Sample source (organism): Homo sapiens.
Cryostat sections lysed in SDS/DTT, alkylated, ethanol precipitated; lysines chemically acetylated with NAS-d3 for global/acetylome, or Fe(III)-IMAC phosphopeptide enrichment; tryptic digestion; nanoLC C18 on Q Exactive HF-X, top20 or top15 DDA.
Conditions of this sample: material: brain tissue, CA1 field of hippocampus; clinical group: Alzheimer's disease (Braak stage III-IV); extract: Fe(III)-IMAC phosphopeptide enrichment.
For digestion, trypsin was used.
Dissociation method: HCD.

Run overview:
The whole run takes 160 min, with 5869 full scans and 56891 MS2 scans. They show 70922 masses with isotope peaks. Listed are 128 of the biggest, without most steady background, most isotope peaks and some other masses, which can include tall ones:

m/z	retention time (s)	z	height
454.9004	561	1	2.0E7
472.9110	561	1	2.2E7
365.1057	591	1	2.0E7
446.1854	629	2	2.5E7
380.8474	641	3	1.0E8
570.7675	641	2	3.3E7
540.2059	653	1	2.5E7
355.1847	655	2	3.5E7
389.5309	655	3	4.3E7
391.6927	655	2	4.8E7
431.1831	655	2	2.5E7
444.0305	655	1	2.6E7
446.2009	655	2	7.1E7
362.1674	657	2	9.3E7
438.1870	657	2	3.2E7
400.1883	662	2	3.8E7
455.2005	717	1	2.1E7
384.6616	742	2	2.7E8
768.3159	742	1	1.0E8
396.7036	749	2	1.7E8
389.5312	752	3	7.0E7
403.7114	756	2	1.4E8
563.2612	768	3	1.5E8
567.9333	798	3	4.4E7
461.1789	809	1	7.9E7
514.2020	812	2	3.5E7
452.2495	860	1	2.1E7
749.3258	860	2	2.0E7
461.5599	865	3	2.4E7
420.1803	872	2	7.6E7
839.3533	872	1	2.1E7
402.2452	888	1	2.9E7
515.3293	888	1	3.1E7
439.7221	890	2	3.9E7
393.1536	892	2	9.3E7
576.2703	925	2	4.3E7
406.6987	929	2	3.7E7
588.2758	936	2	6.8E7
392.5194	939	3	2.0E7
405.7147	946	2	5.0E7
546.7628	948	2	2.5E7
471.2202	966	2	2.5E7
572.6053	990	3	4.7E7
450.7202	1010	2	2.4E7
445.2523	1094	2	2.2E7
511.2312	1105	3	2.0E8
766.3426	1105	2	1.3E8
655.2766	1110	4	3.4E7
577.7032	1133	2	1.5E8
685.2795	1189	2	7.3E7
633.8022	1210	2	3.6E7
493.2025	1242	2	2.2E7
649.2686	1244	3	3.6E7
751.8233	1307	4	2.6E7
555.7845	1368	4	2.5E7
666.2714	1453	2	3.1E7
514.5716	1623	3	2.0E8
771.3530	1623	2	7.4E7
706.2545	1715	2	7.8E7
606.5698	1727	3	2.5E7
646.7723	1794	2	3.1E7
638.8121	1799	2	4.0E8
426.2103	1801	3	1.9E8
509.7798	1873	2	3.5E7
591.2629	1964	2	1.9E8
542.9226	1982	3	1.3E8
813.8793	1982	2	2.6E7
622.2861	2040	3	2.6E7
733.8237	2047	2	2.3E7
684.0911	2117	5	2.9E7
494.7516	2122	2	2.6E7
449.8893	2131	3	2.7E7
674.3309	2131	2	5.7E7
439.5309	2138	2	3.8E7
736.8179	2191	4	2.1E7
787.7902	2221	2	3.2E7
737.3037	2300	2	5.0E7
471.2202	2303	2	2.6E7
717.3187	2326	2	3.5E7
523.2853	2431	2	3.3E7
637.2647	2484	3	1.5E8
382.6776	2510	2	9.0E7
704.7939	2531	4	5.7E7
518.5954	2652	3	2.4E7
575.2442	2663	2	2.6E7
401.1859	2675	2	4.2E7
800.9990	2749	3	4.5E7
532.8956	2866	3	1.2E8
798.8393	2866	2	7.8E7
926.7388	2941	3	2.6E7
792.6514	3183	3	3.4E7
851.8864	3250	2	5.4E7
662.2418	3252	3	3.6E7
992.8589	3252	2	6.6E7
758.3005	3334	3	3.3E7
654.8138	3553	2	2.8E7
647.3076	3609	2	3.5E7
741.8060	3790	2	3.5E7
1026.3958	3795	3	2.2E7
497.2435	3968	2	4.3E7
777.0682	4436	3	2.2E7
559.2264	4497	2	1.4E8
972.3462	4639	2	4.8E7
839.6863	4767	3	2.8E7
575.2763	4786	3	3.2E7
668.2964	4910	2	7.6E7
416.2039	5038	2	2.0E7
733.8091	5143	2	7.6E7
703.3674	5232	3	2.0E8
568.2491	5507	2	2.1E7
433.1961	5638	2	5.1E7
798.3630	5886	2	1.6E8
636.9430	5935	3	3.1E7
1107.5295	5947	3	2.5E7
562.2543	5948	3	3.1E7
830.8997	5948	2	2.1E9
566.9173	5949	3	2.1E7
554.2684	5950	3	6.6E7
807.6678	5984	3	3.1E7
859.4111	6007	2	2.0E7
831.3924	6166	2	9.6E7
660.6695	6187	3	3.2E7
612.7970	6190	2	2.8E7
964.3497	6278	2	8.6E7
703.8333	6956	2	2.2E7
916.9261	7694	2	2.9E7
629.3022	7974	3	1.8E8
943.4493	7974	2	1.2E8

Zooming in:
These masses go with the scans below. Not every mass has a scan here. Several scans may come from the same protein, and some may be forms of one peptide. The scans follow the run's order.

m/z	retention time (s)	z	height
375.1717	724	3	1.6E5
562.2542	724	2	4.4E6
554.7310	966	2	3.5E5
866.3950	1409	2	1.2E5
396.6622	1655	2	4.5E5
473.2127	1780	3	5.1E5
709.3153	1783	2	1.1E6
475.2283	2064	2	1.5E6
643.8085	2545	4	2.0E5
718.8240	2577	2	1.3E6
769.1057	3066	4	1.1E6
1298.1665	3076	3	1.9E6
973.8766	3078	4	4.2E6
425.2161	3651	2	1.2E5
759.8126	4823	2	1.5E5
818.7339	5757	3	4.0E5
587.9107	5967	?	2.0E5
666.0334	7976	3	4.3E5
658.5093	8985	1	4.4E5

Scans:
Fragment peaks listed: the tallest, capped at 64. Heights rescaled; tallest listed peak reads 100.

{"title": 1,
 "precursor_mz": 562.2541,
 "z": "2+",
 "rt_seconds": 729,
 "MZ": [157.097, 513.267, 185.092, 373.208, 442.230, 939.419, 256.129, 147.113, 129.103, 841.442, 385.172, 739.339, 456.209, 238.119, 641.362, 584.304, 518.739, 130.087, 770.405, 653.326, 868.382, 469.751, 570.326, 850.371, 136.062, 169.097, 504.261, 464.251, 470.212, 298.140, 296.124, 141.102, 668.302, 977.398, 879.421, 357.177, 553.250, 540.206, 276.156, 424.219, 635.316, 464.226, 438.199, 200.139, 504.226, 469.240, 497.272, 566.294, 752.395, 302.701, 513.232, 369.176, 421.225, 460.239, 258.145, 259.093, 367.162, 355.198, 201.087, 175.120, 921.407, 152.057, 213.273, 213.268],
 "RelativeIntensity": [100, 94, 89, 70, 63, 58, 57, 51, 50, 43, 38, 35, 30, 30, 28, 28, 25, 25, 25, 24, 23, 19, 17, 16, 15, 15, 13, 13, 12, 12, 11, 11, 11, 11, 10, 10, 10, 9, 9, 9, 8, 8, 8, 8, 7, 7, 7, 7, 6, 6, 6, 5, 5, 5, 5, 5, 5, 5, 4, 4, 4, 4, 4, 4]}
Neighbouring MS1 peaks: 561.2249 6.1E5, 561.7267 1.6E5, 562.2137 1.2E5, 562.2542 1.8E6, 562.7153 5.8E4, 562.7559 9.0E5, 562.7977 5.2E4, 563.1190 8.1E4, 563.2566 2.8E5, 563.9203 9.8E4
Possible peptides:
1. SPAEAKS(ph)PEK, 99%
From: Neurofilament heavy polypeptide (NEFH, P12036)
Peak labels: y1 = 147.113, y2 = 276.156, y3 = 373.208, y4 = 540.206, y5 = 668.302, y6 = 739.339, y7 = 868.382, y8 = 939.419, y8 2+ = 470.212, y9 2+ = 518.739, b2 = 185.092, b3 = 256.129, b4 = 385.172, b5 = 456.209, b6 = 584.304, b9 = 977.398, y1-H2O = 129.103, y1-NH3 = 130.087, y2-H2O = 258.145, y3-H2O = 355.198, y4-H3PO4 = 442.230, y5-H3PO4 = 570.326, y6-H3PO4 = 641.362, y7-H3PO4 = 770.405, y7-H2O = 850.371, y8-H3PO4 = 841.442, y8-H2O = 921.407, y8-H3PO4 2+ = 421.225, y9-H3PO4 2+ = 469.751, b3-H2O = 238.119, b4-H2O = 367.162, b5-H2O = 438.199, b6-H2O = 566.294, b7-H3PO4 = 653.326, b9-H3PO4 = 879.421, a2 = 157.097, a4 = 357.177, precursor-H3PO4 2+ = 513.267, precursor-H2O 2+ = 553.250, int. PA-CO = 141.102, int. PA = 169.097, int. AK = 200.139, int. AE = 201.087, int. PAE = 298.140, int. PAEA = 369.176, int. PAEAK = 497.272

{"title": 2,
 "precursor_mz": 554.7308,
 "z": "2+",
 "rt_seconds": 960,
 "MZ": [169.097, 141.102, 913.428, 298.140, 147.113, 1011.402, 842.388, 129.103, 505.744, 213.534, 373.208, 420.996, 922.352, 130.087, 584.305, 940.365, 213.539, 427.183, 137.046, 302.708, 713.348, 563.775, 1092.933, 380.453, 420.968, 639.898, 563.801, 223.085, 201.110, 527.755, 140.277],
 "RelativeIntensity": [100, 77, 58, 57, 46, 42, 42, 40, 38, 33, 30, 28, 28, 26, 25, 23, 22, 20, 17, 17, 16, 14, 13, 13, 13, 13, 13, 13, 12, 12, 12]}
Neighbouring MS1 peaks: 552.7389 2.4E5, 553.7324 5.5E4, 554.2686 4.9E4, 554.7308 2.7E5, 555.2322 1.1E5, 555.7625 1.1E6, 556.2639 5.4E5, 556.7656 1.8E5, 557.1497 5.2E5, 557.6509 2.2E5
Possible peptides:
1. PAEEAAS(ph)PEK, 99%
From: Neurofilament heavy polypeptide (NEFH, P12036)
Peak labels: y1 = 147.113, y3 = 373.208, y8 = 940.365, y9 = 1011.402, b2 = 169.097, b3 = 298.140, b4 = 427.183, y1-H2O = 129.103, y1-NH3 = 130.087, y6-H3PO4 = 584.305, y7-H3PO4 = 713.348, y8-H3PO4 = 842.388, y8-H2O = 922.352, y9-H3PO4 = 913.428, a2 = 141.102, precursor-H3PO4 2+ = 505.744

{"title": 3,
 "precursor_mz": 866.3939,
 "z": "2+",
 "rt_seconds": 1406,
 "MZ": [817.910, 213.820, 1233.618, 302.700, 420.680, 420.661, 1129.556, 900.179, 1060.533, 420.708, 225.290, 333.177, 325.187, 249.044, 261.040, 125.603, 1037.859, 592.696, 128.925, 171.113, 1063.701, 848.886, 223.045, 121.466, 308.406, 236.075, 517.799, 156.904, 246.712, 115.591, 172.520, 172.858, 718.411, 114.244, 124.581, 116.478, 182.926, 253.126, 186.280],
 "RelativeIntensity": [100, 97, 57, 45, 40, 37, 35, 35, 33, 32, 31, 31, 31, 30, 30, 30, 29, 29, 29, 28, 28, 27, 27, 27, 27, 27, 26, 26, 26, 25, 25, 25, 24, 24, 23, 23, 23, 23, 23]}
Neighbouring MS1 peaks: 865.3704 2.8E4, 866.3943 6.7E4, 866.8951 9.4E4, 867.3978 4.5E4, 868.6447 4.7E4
Possible peptides:
1. AVTAYS(ph)PEDEKKGEK, 35%
2. AVT(ph)AYSPEDEKKGEK, 10%
3. AVTAY(ph)SPEDEKKGEK, 10%
4. none of these, 45%
The site of the modification is ambiguous.
From: Uncharacterized protein KIAA0513 (KIAA0513, O60268), if the peptide is right
Peak labels, taking the likeliest candidate: y3 = 333.177, y6 = 718.411, b2 = 171.113, b4-H2O = 325.187

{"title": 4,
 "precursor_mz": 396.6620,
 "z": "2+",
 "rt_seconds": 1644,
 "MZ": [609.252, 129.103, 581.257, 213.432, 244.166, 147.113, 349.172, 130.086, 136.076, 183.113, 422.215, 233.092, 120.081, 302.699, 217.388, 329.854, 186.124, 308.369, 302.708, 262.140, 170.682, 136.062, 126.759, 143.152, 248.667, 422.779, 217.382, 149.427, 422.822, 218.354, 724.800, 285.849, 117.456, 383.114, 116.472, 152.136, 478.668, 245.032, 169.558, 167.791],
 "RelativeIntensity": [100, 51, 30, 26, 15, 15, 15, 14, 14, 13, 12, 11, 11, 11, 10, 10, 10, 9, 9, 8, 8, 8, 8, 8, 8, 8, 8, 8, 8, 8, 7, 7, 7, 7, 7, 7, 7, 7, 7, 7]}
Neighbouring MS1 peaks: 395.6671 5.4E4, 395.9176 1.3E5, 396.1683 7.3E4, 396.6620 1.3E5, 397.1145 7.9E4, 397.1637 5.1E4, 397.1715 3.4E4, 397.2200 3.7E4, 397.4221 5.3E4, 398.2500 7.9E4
Possible peptides:
1. YS(ph)LSGSV, 45%
2. none of these, 55%
From: SURP and G-patch domain-containing protein 2 (SUGP2, Q8IX01), if the peptide is right
Peak labels: y3 = 262.140, y4 = 349.172, b2-H3PO4 = 233.092, immonium Y = 136.076

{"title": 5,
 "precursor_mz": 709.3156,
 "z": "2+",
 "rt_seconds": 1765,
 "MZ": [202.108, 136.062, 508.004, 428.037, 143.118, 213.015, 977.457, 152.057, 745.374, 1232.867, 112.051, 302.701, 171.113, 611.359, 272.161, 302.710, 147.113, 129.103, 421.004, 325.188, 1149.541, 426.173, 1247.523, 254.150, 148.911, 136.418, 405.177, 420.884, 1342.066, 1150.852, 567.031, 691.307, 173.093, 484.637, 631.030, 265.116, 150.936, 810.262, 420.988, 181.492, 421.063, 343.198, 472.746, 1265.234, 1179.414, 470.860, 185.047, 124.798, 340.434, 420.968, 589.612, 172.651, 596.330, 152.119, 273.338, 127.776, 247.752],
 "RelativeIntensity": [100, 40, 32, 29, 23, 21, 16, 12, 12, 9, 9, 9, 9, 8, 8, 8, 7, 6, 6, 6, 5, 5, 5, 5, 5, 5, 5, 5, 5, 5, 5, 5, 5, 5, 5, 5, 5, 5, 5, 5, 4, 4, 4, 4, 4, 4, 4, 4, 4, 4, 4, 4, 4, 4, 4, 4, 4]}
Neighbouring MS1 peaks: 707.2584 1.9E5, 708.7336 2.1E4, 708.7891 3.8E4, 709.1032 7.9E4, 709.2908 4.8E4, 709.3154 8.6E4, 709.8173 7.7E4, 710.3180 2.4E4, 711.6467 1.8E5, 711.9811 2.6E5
Possible peptides:
1. AVTAYS(ph)PEDEKK, 90%
From: Uncharacterized protein KIAA0513 (KIAA0513, O60268)
Peak labels: y1 = 147.113, y6 = 745.374, y10 = 1247.523, b2 = 171.113, b3 = 272.161, b4 = 343.198, y1-H2O = 129.103, y8-H3PO4 = 977.457, y10-H3PO4 = 1149.541, b3-H2O = 254.150, b4-H2O = 325.188, a2 = 143.118

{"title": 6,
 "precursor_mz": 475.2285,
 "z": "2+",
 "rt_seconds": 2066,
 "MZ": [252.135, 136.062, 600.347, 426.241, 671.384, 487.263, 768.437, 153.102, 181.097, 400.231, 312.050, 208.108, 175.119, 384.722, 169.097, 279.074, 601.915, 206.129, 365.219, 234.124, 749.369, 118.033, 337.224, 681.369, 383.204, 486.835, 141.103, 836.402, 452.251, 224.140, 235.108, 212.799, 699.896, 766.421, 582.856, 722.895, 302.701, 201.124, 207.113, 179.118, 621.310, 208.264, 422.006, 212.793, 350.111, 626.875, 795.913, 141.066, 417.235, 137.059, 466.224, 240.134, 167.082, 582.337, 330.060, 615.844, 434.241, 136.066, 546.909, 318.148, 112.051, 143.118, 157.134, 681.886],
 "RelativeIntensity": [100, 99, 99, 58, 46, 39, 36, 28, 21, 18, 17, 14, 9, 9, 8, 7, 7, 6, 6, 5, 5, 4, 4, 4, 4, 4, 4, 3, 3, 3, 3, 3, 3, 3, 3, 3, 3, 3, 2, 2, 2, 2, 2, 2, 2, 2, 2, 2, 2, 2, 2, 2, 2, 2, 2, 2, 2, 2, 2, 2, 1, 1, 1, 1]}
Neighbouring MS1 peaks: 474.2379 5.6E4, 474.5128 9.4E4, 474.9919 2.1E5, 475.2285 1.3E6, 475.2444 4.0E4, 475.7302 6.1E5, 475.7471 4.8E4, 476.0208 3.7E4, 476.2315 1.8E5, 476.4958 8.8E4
Possible peptides:
1. T(ph)PALSPQR, 90%
From: Synapsin-2 (SYN2, Q92777)
Peak labels: y1 = 175.119, y3 = 400.231, y4 = 487.263, y5 = 600.347, y6 = 671.384, y7 = 768.437, y7 2+ = 384.722, b2 = 279.074, b3 = 350.111, y3-NH3 = 383.204, y5-H2O = 582.337, b2-H3PO4 = 181.097, b3-H3PO4 = 252.135, b4-H3PO4 = 365.219, b5-H3PO4 = 452.251, precursor-H3PO4 2+ = 426.241, precursor-H2O 2+ = 466.224, int. PA-CO = 141.103, int. PA = 169.097, int. LS = 201.124

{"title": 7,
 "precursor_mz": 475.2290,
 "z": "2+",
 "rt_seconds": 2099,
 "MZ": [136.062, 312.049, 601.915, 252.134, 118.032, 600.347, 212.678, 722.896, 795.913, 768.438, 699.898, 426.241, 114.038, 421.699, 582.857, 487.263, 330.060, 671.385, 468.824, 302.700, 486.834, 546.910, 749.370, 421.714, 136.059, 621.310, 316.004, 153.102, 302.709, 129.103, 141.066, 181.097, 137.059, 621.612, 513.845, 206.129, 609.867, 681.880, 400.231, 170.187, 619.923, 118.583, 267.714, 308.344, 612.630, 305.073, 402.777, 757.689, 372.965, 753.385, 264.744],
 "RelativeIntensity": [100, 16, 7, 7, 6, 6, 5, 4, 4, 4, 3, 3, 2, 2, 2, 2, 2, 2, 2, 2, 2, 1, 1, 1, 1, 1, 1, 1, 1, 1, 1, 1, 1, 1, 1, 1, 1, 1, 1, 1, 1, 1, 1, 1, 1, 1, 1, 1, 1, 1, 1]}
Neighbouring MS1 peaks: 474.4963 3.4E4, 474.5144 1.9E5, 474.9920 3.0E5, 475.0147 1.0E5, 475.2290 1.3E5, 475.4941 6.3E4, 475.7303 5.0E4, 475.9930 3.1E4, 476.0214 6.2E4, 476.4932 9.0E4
Same precursor as scan 6. Recurring here: scan 6's y3, y4, y5, y6 and y7.
Possible peptides:
1. T(ph)PALSPQR, 90%
From: Synapsin-2 (SYN2, Q92777)
Peak labels: y3 = 400.231, y4 = 487.263, y5 = 600.347, y6 = 671.385, y7 = 768.438, b2-H3PO4 = 181.097, b3-H3PO4 = 252.134, precursor-H3PO4 2+ = 426.241

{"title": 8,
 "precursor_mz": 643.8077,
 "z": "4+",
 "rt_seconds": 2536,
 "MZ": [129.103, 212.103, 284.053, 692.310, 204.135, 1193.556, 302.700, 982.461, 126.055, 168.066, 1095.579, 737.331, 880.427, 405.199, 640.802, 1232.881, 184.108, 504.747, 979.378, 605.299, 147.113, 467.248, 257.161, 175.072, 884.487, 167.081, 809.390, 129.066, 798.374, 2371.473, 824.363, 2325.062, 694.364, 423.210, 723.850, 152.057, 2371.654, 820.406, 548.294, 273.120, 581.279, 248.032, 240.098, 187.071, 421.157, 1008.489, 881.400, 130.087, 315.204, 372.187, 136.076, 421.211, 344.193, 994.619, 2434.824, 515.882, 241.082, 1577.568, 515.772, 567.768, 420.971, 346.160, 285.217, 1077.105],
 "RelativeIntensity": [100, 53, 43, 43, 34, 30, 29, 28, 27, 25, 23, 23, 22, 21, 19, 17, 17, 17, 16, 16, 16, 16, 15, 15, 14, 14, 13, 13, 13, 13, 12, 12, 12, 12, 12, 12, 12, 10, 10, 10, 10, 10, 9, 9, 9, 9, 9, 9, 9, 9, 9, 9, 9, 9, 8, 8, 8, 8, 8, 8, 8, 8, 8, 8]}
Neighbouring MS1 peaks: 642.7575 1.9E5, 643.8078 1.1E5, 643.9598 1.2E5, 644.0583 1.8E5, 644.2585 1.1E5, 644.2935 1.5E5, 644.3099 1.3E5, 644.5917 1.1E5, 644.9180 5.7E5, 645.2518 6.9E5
Possible peptides:
1. REHASIDAQSGAGVPNPSTSAS(ph)PKK, 65%
2. REHASIDAQSGAGVPNPSTS(ph)ASPKK, 15%
3. REHASIDAQSGAGVPNPST(ph)SASPKK, 10%
4. none of these, 10%
The site of the modification is ambiguous.
From: NAD-dependent protein deacetylase sirtuin-2 (SIRT2, Q8IXJ6)
Peak labels, taking the likeliest candidate: y1 = 147.113, y7 = 798.374, y9 = 982.461, y11 = 1193.556, b3 = 423.210, b5 = 581.279, b6 = 694.364, b7 = 809.390, b7 2+ = 405.199, b8 = 880.427, b9 = 1008.489, b9 2+ = 504.747, b13 2+ = 640.802, y1-H2O = 129.103, y1-NH3 = 130.087, y9-H3PO4 = 884.487, y11-H3PO4 = 1095.579, y11-H3PO4 2+ = 548.294, b11-H2O 2+ = 567.768, int. QSG = 273.120

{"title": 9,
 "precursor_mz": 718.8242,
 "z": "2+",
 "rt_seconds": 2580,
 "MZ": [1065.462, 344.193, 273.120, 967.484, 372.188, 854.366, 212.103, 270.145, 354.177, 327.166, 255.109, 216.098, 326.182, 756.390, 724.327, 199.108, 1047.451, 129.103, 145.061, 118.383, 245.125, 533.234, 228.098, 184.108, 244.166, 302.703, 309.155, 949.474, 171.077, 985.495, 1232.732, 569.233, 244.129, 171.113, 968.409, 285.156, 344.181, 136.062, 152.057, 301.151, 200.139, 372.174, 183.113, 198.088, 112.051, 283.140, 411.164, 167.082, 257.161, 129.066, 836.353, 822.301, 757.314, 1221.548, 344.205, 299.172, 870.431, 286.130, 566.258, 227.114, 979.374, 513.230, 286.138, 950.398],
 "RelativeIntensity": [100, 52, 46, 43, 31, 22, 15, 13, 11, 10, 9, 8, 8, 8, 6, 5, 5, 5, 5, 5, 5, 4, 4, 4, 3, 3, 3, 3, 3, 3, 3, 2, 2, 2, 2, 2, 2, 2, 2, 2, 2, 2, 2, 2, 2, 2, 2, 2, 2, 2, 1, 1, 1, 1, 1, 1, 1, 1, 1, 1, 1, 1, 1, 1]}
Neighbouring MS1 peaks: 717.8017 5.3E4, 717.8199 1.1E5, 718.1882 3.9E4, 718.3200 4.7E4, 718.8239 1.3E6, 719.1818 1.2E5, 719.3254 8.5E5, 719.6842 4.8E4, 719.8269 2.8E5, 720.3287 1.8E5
Possible peptides:
1. SGAGVPNPSTSAS(ph)PK, 98%
From: NAD-dependent protein deacetylase sirtuin-2 (SIRT2, Q8IXJ6)
Peak labels: y2 = 244.166, y3 = 411.164, y5 = 569.233, y7 = 757.314, y8 = 854.366, y9 = 968.409, y10 = 1065.462, y10 2+ = 533.234, y12 = 1221.548, b2 = 145.061, b3 = 216.098, b4 = 273.120, b5 = 372.188, y1-H2O = 129.103, y8-H3PO4 = 756.390, y8-H2O = 836.353, y9-H3PO4 = 870.431, y9-H2O = 950.398, y10-H3PO4 = 967.484, y10-H2O = 1047.451, b3-H2O = 198.088, b4-H2O = 255.109, b5-H2O = 354.177, b7-NH3 = 566.258, a4 = 245.125, a5 = 344.193, int. GA = 129.066, int. PN-CO = 184.108, int. PN = 212.103, int. GAGV = 285.156, int. PST = 286.138, int. PNP = 309.155

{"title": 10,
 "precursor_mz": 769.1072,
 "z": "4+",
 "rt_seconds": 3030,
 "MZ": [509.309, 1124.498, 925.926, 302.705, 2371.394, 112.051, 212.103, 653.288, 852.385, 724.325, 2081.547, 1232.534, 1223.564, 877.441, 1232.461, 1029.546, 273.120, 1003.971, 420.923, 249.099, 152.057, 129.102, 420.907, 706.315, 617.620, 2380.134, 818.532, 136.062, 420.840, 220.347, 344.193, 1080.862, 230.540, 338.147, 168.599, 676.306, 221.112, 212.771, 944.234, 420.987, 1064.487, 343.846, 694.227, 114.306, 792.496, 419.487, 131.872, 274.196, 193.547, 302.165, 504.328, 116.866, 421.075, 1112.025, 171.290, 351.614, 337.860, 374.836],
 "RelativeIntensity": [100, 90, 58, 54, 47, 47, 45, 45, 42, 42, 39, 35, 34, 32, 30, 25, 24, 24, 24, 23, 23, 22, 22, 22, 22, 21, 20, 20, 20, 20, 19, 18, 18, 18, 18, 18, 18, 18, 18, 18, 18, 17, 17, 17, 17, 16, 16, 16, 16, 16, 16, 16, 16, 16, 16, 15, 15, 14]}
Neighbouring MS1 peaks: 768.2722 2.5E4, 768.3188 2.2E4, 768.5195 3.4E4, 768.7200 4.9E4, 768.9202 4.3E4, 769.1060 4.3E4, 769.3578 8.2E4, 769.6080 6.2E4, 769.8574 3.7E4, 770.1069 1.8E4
Possible peptides:
1. EHASIDAQSGAGVPNPSTSAS(ph)PKKS(ph)PPPAK, 60%
2. EHASIDAQSGAGVPNPSTS(ph)ASPKKS(ph)PPPAK, 10%
3. EHASIDAQSGAGVPNPS(ph)TSASPKKS(ph)PPPAK, 10%
4. none of these, 20%
The site of the modification is ambiguous.
From: NAD-dependent protein deacetylase sirtuin-2 (SIRT2, Q8IXJ6)
Peak labels, taking the likeliest candidate: y5 = 509.309, y6 = 676.306, y9 = 1029.546, y17 2+ = 925.926, y17 3+ = 617.620, y19 2+ = 1003.971, b3 = 338.147, b6 = 653.288, b7 = 724.325, b8 = 852.385, b12 = 1124.498, b13 = 1223.564, y1-H2O = 129.102, b2-H2O = 249.099, b7-H2O = 706.315, int. QSG = 273.120

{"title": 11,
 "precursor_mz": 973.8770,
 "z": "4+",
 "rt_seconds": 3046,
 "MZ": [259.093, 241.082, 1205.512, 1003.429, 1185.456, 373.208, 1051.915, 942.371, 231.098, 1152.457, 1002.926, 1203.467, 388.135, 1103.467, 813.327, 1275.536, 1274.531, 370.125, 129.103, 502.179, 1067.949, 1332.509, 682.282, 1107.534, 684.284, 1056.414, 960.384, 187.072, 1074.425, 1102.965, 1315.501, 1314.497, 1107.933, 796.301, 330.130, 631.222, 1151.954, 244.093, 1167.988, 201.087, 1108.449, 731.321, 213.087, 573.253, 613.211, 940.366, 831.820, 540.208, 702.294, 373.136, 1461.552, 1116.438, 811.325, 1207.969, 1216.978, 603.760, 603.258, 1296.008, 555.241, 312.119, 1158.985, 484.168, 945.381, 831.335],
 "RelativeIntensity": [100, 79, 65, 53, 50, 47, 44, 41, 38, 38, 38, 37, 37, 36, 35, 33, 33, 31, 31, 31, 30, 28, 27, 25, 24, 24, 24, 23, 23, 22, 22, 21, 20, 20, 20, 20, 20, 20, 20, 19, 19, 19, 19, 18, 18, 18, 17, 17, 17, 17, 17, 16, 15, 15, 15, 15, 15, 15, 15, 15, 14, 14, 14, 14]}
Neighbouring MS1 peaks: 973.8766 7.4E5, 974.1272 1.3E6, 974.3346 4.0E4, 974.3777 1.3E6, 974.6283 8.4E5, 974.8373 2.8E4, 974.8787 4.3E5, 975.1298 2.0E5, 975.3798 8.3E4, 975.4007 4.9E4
Possible peptides:
1. EEEGKEEEGGEEEEAEGGEEETKS(ph)PPAEEAAS(ph)PEK, 95%
From: Neurofilament heavy polypeptide (NEFH, P12036)
Peak labels: y3 = 373.208, y4 = 540.208, y6 = 682.282, y7 = 811.325, y8 = 940.366, y10 = 1108.449, y11 = 1205.512, y11 2+ = 603.258, y19 2+ = 1051.915, y20 2+ = 1116.438, y21 2+ = 1151.954, b2 = 259.093, b3 = 388.135, b5 = 573.253, b6 = 702.294, b7 = 831.335, b8 = 960.384, b10 = 1074.425, b11 = 1203.467, b12 = 1332.509, b13 = 1461.552, y1-H2O = 129.103, y11-H3PO4 = 1107.534, y12-H3PO4 = 1274.531, y19-H3PO4 2+ = 1002.926, y20-NH3 2+ = 1107.933, y21-H3PO4 2+ = 1102.965, y22-NH3 2+ = 1207.969, b2-H2O = 241.082, b3-H2O = 370.125, b5-H2O = 555.241, b6-H2O = 684.284, b7-H2O = 813.327, b8-H2O = 942.371, b10-H2O = 1056.414, b11-H2O = 1185.456, b12-H2O = 1314.497, a2 = 231.098, int. EG = 187.072, int. EA = 201.087, int. EGG = 244.093, int. EEA-H2O = 312.119, int. EEA = 330.130, int. EEGG = 373.136, y11 2+ 13C = 603.760, y19-H3PO4 2+ 13C = 1003.429, y21-H3PO4 2+ 13C = 1103.467, y21 2+ 13C = 1152.457, y12-H3PO4 13C = 1275.536, b12-H2O 13C = 1315.501

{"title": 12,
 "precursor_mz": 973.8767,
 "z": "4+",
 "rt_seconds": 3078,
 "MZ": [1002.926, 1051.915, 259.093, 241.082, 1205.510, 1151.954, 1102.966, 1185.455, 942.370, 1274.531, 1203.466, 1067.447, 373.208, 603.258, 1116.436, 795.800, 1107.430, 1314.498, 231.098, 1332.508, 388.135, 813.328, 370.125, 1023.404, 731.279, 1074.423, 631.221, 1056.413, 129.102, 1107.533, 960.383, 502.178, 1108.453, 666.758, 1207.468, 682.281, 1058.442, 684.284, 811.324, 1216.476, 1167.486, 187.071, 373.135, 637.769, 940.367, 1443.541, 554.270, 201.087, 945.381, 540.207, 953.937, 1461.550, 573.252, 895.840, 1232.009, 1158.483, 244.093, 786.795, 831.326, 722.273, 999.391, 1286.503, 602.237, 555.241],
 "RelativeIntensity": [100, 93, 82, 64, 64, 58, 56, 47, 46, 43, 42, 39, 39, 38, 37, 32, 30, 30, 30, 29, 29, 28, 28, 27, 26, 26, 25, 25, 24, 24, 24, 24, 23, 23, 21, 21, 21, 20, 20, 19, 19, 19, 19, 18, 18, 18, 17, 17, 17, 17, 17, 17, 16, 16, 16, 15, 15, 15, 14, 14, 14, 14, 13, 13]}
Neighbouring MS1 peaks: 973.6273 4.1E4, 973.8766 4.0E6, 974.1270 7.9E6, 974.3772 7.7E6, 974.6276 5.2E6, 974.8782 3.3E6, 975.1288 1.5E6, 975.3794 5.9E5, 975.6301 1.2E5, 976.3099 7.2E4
The same precursor as scan 11. Recurring here: that scan's y7, y8, y10, y11, y11 2+, y19 2+, y20 2+ and y21 2+.
Possible peptides:
1. EEEGKEEEGGEEEEAEGGEEETKS(ph)PPAEEAAS(ph)PEK, 99%
From: Neurofilament heavy polypeptide (NEFH, P12036)
Peak labels: y3 = 373.208, y4 = 540.207, y6 = 682.281, y7 = 811.324, y8 = 940.367, y10 = 1108.453, y11 = 1205.510, y11 2+ = 603.258, y18 2+ = 1023.404, y19 2+ = 1051.915, y20 2+ = 1116.436, y21 2+ = 1151.954, y22 2+ = 1216.476, b2 = 259.093, b3 = 388.135, b5 = 573.252, b8 = 960.383, b10 = 1074.423, b11 = 1203.466, b11 2+ = 602.237, b12 = 1332.508, b12 2+ = 666.758, b13 = 1461.550, b13 2+ = 731.279, b14 2+ = 795.800, b16 2+ = 895.840, y1-H2O = 129.102, y11-H3PO4 = 1107.533, y11-H3PO4 2+ = 554.270, y12-H3PO4 = 1274.531, y12-H3PO4 2+ = 637.769, y19-H3PO4 2+ = 1002.926, y20-H3PO4 2+ = 1067.447, y21-H3PO4 2+ = 1102.966, y22-H3PO4 2+ = 1167.486, y22-H2O 2+ = 1207.468, y23-H3PO4 2+ = 1232.009, b2-H2O = 241.082, b3-H2O = 370.125, b5-H2O = 555.241, b6-H2O = 684.284, b7-H2O = 813.328, b8-H2O = 942.370, b9-H2O = 999.391, b10-H2O = 1056.413, b11-H2O = 1185.455, b12-H2O = 1314.498, b13-H2O = 1443.541, b13-H2O 2+ = 722.273, b14-H2O 2+ = 786.795, a2 = 231.098, int. EG = 187.071, int. EA = 201.087, int. EGG = 244.093, int. EEGG = 373.135

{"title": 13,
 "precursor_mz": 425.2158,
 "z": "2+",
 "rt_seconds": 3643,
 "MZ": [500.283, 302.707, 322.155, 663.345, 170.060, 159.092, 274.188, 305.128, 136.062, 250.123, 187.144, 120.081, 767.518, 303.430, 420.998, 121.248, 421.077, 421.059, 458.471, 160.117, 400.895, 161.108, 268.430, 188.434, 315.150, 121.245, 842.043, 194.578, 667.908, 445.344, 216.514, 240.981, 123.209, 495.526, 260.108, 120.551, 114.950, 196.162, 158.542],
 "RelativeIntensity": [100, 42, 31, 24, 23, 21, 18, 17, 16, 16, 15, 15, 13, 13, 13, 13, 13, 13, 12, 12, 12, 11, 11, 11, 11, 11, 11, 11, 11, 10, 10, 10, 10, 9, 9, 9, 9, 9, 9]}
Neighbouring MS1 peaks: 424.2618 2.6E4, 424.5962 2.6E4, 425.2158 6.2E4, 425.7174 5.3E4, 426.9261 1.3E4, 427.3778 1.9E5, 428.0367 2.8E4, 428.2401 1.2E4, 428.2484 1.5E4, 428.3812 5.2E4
Possible peptides: no reliable match

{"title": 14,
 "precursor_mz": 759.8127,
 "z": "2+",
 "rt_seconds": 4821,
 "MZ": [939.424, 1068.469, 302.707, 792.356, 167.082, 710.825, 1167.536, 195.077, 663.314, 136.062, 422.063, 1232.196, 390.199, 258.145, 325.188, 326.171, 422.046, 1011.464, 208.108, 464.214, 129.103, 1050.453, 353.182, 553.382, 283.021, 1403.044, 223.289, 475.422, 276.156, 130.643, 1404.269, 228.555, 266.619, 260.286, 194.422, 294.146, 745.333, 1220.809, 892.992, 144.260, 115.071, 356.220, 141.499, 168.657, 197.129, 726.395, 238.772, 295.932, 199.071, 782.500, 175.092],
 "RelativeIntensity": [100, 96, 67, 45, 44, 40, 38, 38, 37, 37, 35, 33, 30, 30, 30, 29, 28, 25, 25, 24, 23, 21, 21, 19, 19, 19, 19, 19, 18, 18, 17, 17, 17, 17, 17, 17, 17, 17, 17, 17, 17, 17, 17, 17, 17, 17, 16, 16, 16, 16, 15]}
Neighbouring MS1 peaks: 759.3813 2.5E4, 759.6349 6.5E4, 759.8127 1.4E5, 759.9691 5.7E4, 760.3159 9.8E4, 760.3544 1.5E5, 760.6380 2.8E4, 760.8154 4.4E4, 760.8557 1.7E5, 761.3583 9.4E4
Possible peptides:
1. SS(ph)PVEFEC(cam)INEK, 70%
2. S(ph)SPVEFEC(cam)INEK, 25%
The site of the modification is ambiguous.
From: Copine-3 (CPNE3, O75131)
Peak labels, taking the likeliest candidate: y2 = 276.156, y3 = 390.199, y5 = 663.314, y6 = 792.356, y7 = 939.424, y8 = 1068.469, y9 = 1167.536, y1-H2O = 129.103, y2-H2O = 258.145, y8-H2O = 1050.453, b4-H3PO4 = 353.182, precursor-H3PO4 2+ = 710.825, int. PVE = 326.171

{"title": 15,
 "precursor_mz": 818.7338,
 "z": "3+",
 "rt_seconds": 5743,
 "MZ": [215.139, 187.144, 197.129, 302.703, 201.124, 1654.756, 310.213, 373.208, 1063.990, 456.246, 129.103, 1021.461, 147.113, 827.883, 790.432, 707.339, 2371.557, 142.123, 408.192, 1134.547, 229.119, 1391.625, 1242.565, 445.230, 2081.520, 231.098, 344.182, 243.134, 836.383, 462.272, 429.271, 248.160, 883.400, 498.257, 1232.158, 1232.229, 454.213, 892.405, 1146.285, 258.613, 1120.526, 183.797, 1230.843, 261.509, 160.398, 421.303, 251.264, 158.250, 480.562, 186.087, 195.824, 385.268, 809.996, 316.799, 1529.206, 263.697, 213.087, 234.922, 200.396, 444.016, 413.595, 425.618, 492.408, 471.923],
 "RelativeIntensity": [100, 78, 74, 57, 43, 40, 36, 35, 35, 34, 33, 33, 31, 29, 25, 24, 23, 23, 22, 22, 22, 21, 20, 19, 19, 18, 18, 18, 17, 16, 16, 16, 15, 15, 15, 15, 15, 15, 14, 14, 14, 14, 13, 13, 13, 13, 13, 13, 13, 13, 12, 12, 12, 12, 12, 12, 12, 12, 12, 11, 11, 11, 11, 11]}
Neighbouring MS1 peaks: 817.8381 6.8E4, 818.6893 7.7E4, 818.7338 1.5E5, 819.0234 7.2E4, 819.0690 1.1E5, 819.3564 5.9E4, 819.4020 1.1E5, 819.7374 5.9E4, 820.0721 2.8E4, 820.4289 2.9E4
Possible peptides:
1. ITLTEIEPSVETTTQEKT(ph)PEK, 85%
2. none of these, 15%
From: Reticulon-1 (RTN1, Q16799)
Peak labels: y1 = 147.113, y3 = 373.208, y10 = 1242.565, y14 = 1654.756, y14 2+ = 827.883, y15 2+ = 892.405, y18 2+ = 1063.990, y19 2+ = 1120.526, b2 = 215.139, b4 = 429.271, y1-H2O = 129.103, y4-H3PO4 = 456.246, y15-H2O 2+ = 883.400, b2-H2O = 197.129, b3-H2O = 310.213, a2 = 187.144, int. VE-CO = 201.124, int. TE-H2O = 213.087, int. VE = 229.119, int. TE = 231.098, int. EI = 243.134, int. LTE = 344.182, int. TLTE = 445.230

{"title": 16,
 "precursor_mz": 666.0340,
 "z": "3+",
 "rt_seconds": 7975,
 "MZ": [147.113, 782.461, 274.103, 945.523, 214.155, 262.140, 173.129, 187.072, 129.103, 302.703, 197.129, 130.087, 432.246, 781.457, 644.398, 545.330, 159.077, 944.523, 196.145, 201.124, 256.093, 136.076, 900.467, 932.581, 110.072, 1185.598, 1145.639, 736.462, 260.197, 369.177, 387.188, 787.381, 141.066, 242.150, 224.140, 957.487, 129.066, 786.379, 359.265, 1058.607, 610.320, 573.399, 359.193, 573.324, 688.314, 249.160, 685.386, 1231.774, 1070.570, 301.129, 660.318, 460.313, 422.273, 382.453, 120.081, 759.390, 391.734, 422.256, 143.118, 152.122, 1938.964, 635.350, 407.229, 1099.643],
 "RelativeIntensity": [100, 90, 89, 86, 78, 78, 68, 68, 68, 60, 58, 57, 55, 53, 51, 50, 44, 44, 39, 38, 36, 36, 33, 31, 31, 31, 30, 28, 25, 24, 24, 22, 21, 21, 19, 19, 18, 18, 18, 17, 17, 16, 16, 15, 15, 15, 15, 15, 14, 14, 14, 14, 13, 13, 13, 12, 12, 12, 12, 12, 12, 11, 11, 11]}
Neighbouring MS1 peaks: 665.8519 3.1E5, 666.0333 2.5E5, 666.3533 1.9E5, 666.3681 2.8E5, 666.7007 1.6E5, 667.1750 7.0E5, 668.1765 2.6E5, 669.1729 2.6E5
Possible peptides:
1. QILS(ph)ADLRSPVYLTVLK, 65%
2. QILSADLRS(ph)PVYLTVLK, 30%
The site of the modification is ambiguous.
From: Puromycin-sensitive aminopeptidase (NPEPPS, P55786)
Peak labels, taking the likeliest candidate: y1 = 147.113, y2 = 260.197, y3 = 359.265, y4 = 460.313, y5 = 573.399, y6 = 736.462, y8 = 932.581, b2 = 242.150, y1-H2O = 129.103, y1-NH3 = 130.087, b2-H2O = 224.140, b6-H3PO4 = 610.320, a2 = 214.155, immonium Y = 136.076

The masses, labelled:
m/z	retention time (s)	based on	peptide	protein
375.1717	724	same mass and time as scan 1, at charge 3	SPAEAKS(ph)PEK	NEFH
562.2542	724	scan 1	SPAEAKS(ph)PEK	NEFH
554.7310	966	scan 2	PAEEAAS(ph)PEK	NEFH
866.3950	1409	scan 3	AVTAYS(ph)PEDEKKGEK (only a guess)	KIAA0513, if the peptide is right
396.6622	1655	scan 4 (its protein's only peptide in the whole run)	YS(ph)LSGSV (only a guess)	SUGP2, if the peptide is right (rests on one peptide)
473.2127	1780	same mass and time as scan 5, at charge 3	AVTAYS(ph)PEDEKK	KIAA0513
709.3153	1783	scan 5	AVTAYS(ph)PEDEKK	KIAA0513
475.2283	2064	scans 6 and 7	T(ph)PALSPQR	SYN2
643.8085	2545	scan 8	REHASIDAQSGAGVPNPSTSAS(ph)PKK (site uncertain)	SIRT2
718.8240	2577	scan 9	SGAGVPNPSTSAS(ph)PK	SIRT2
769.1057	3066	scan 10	EHASIDAQSGAGVPNPSTSAS(ph)PKKS(ph)PPPAK (site uncertain)	SIRT2
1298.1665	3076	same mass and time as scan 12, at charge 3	EEEGKEEEGGEEEEAEGGEEETKS(ph)PPAEEAAS(ph)PEK	NEFH
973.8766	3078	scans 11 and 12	EEEGKEEEGGEEEEAEGGEEETKS(ph)PPAEEAAS(ph)PEK	NEFH
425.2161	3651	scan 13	unknown	-
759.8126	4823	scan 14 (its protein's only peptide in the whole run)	SS(ph)PVEFEC(cam)INEK (site uncertain)	CPNE3 (rests on one peptide)
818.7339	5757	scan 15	ITLTEIEPSVETTTQEKT(ph)PEK	RTN1
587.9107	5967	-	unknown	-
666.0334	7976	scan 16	QILS(ph)ADLRSPVYLTVLK (site uncertain)	NPEPPS
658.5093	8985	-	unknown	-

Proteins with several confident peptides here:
- Scans 1, 2, 11 and 12: 3 peptides of Neurofilament heavy polypeptide (NEFH, P12036). These scans cover residues 480-514 and 526-535 of its 1020 residues.
- Scans 8, 9 and 10: 3 peptides of NAD-dependent protein deacetylase sirtuin-2 (SIRT2, Q8IXJ6). These scans cover residues 347-377 of its 389 residues.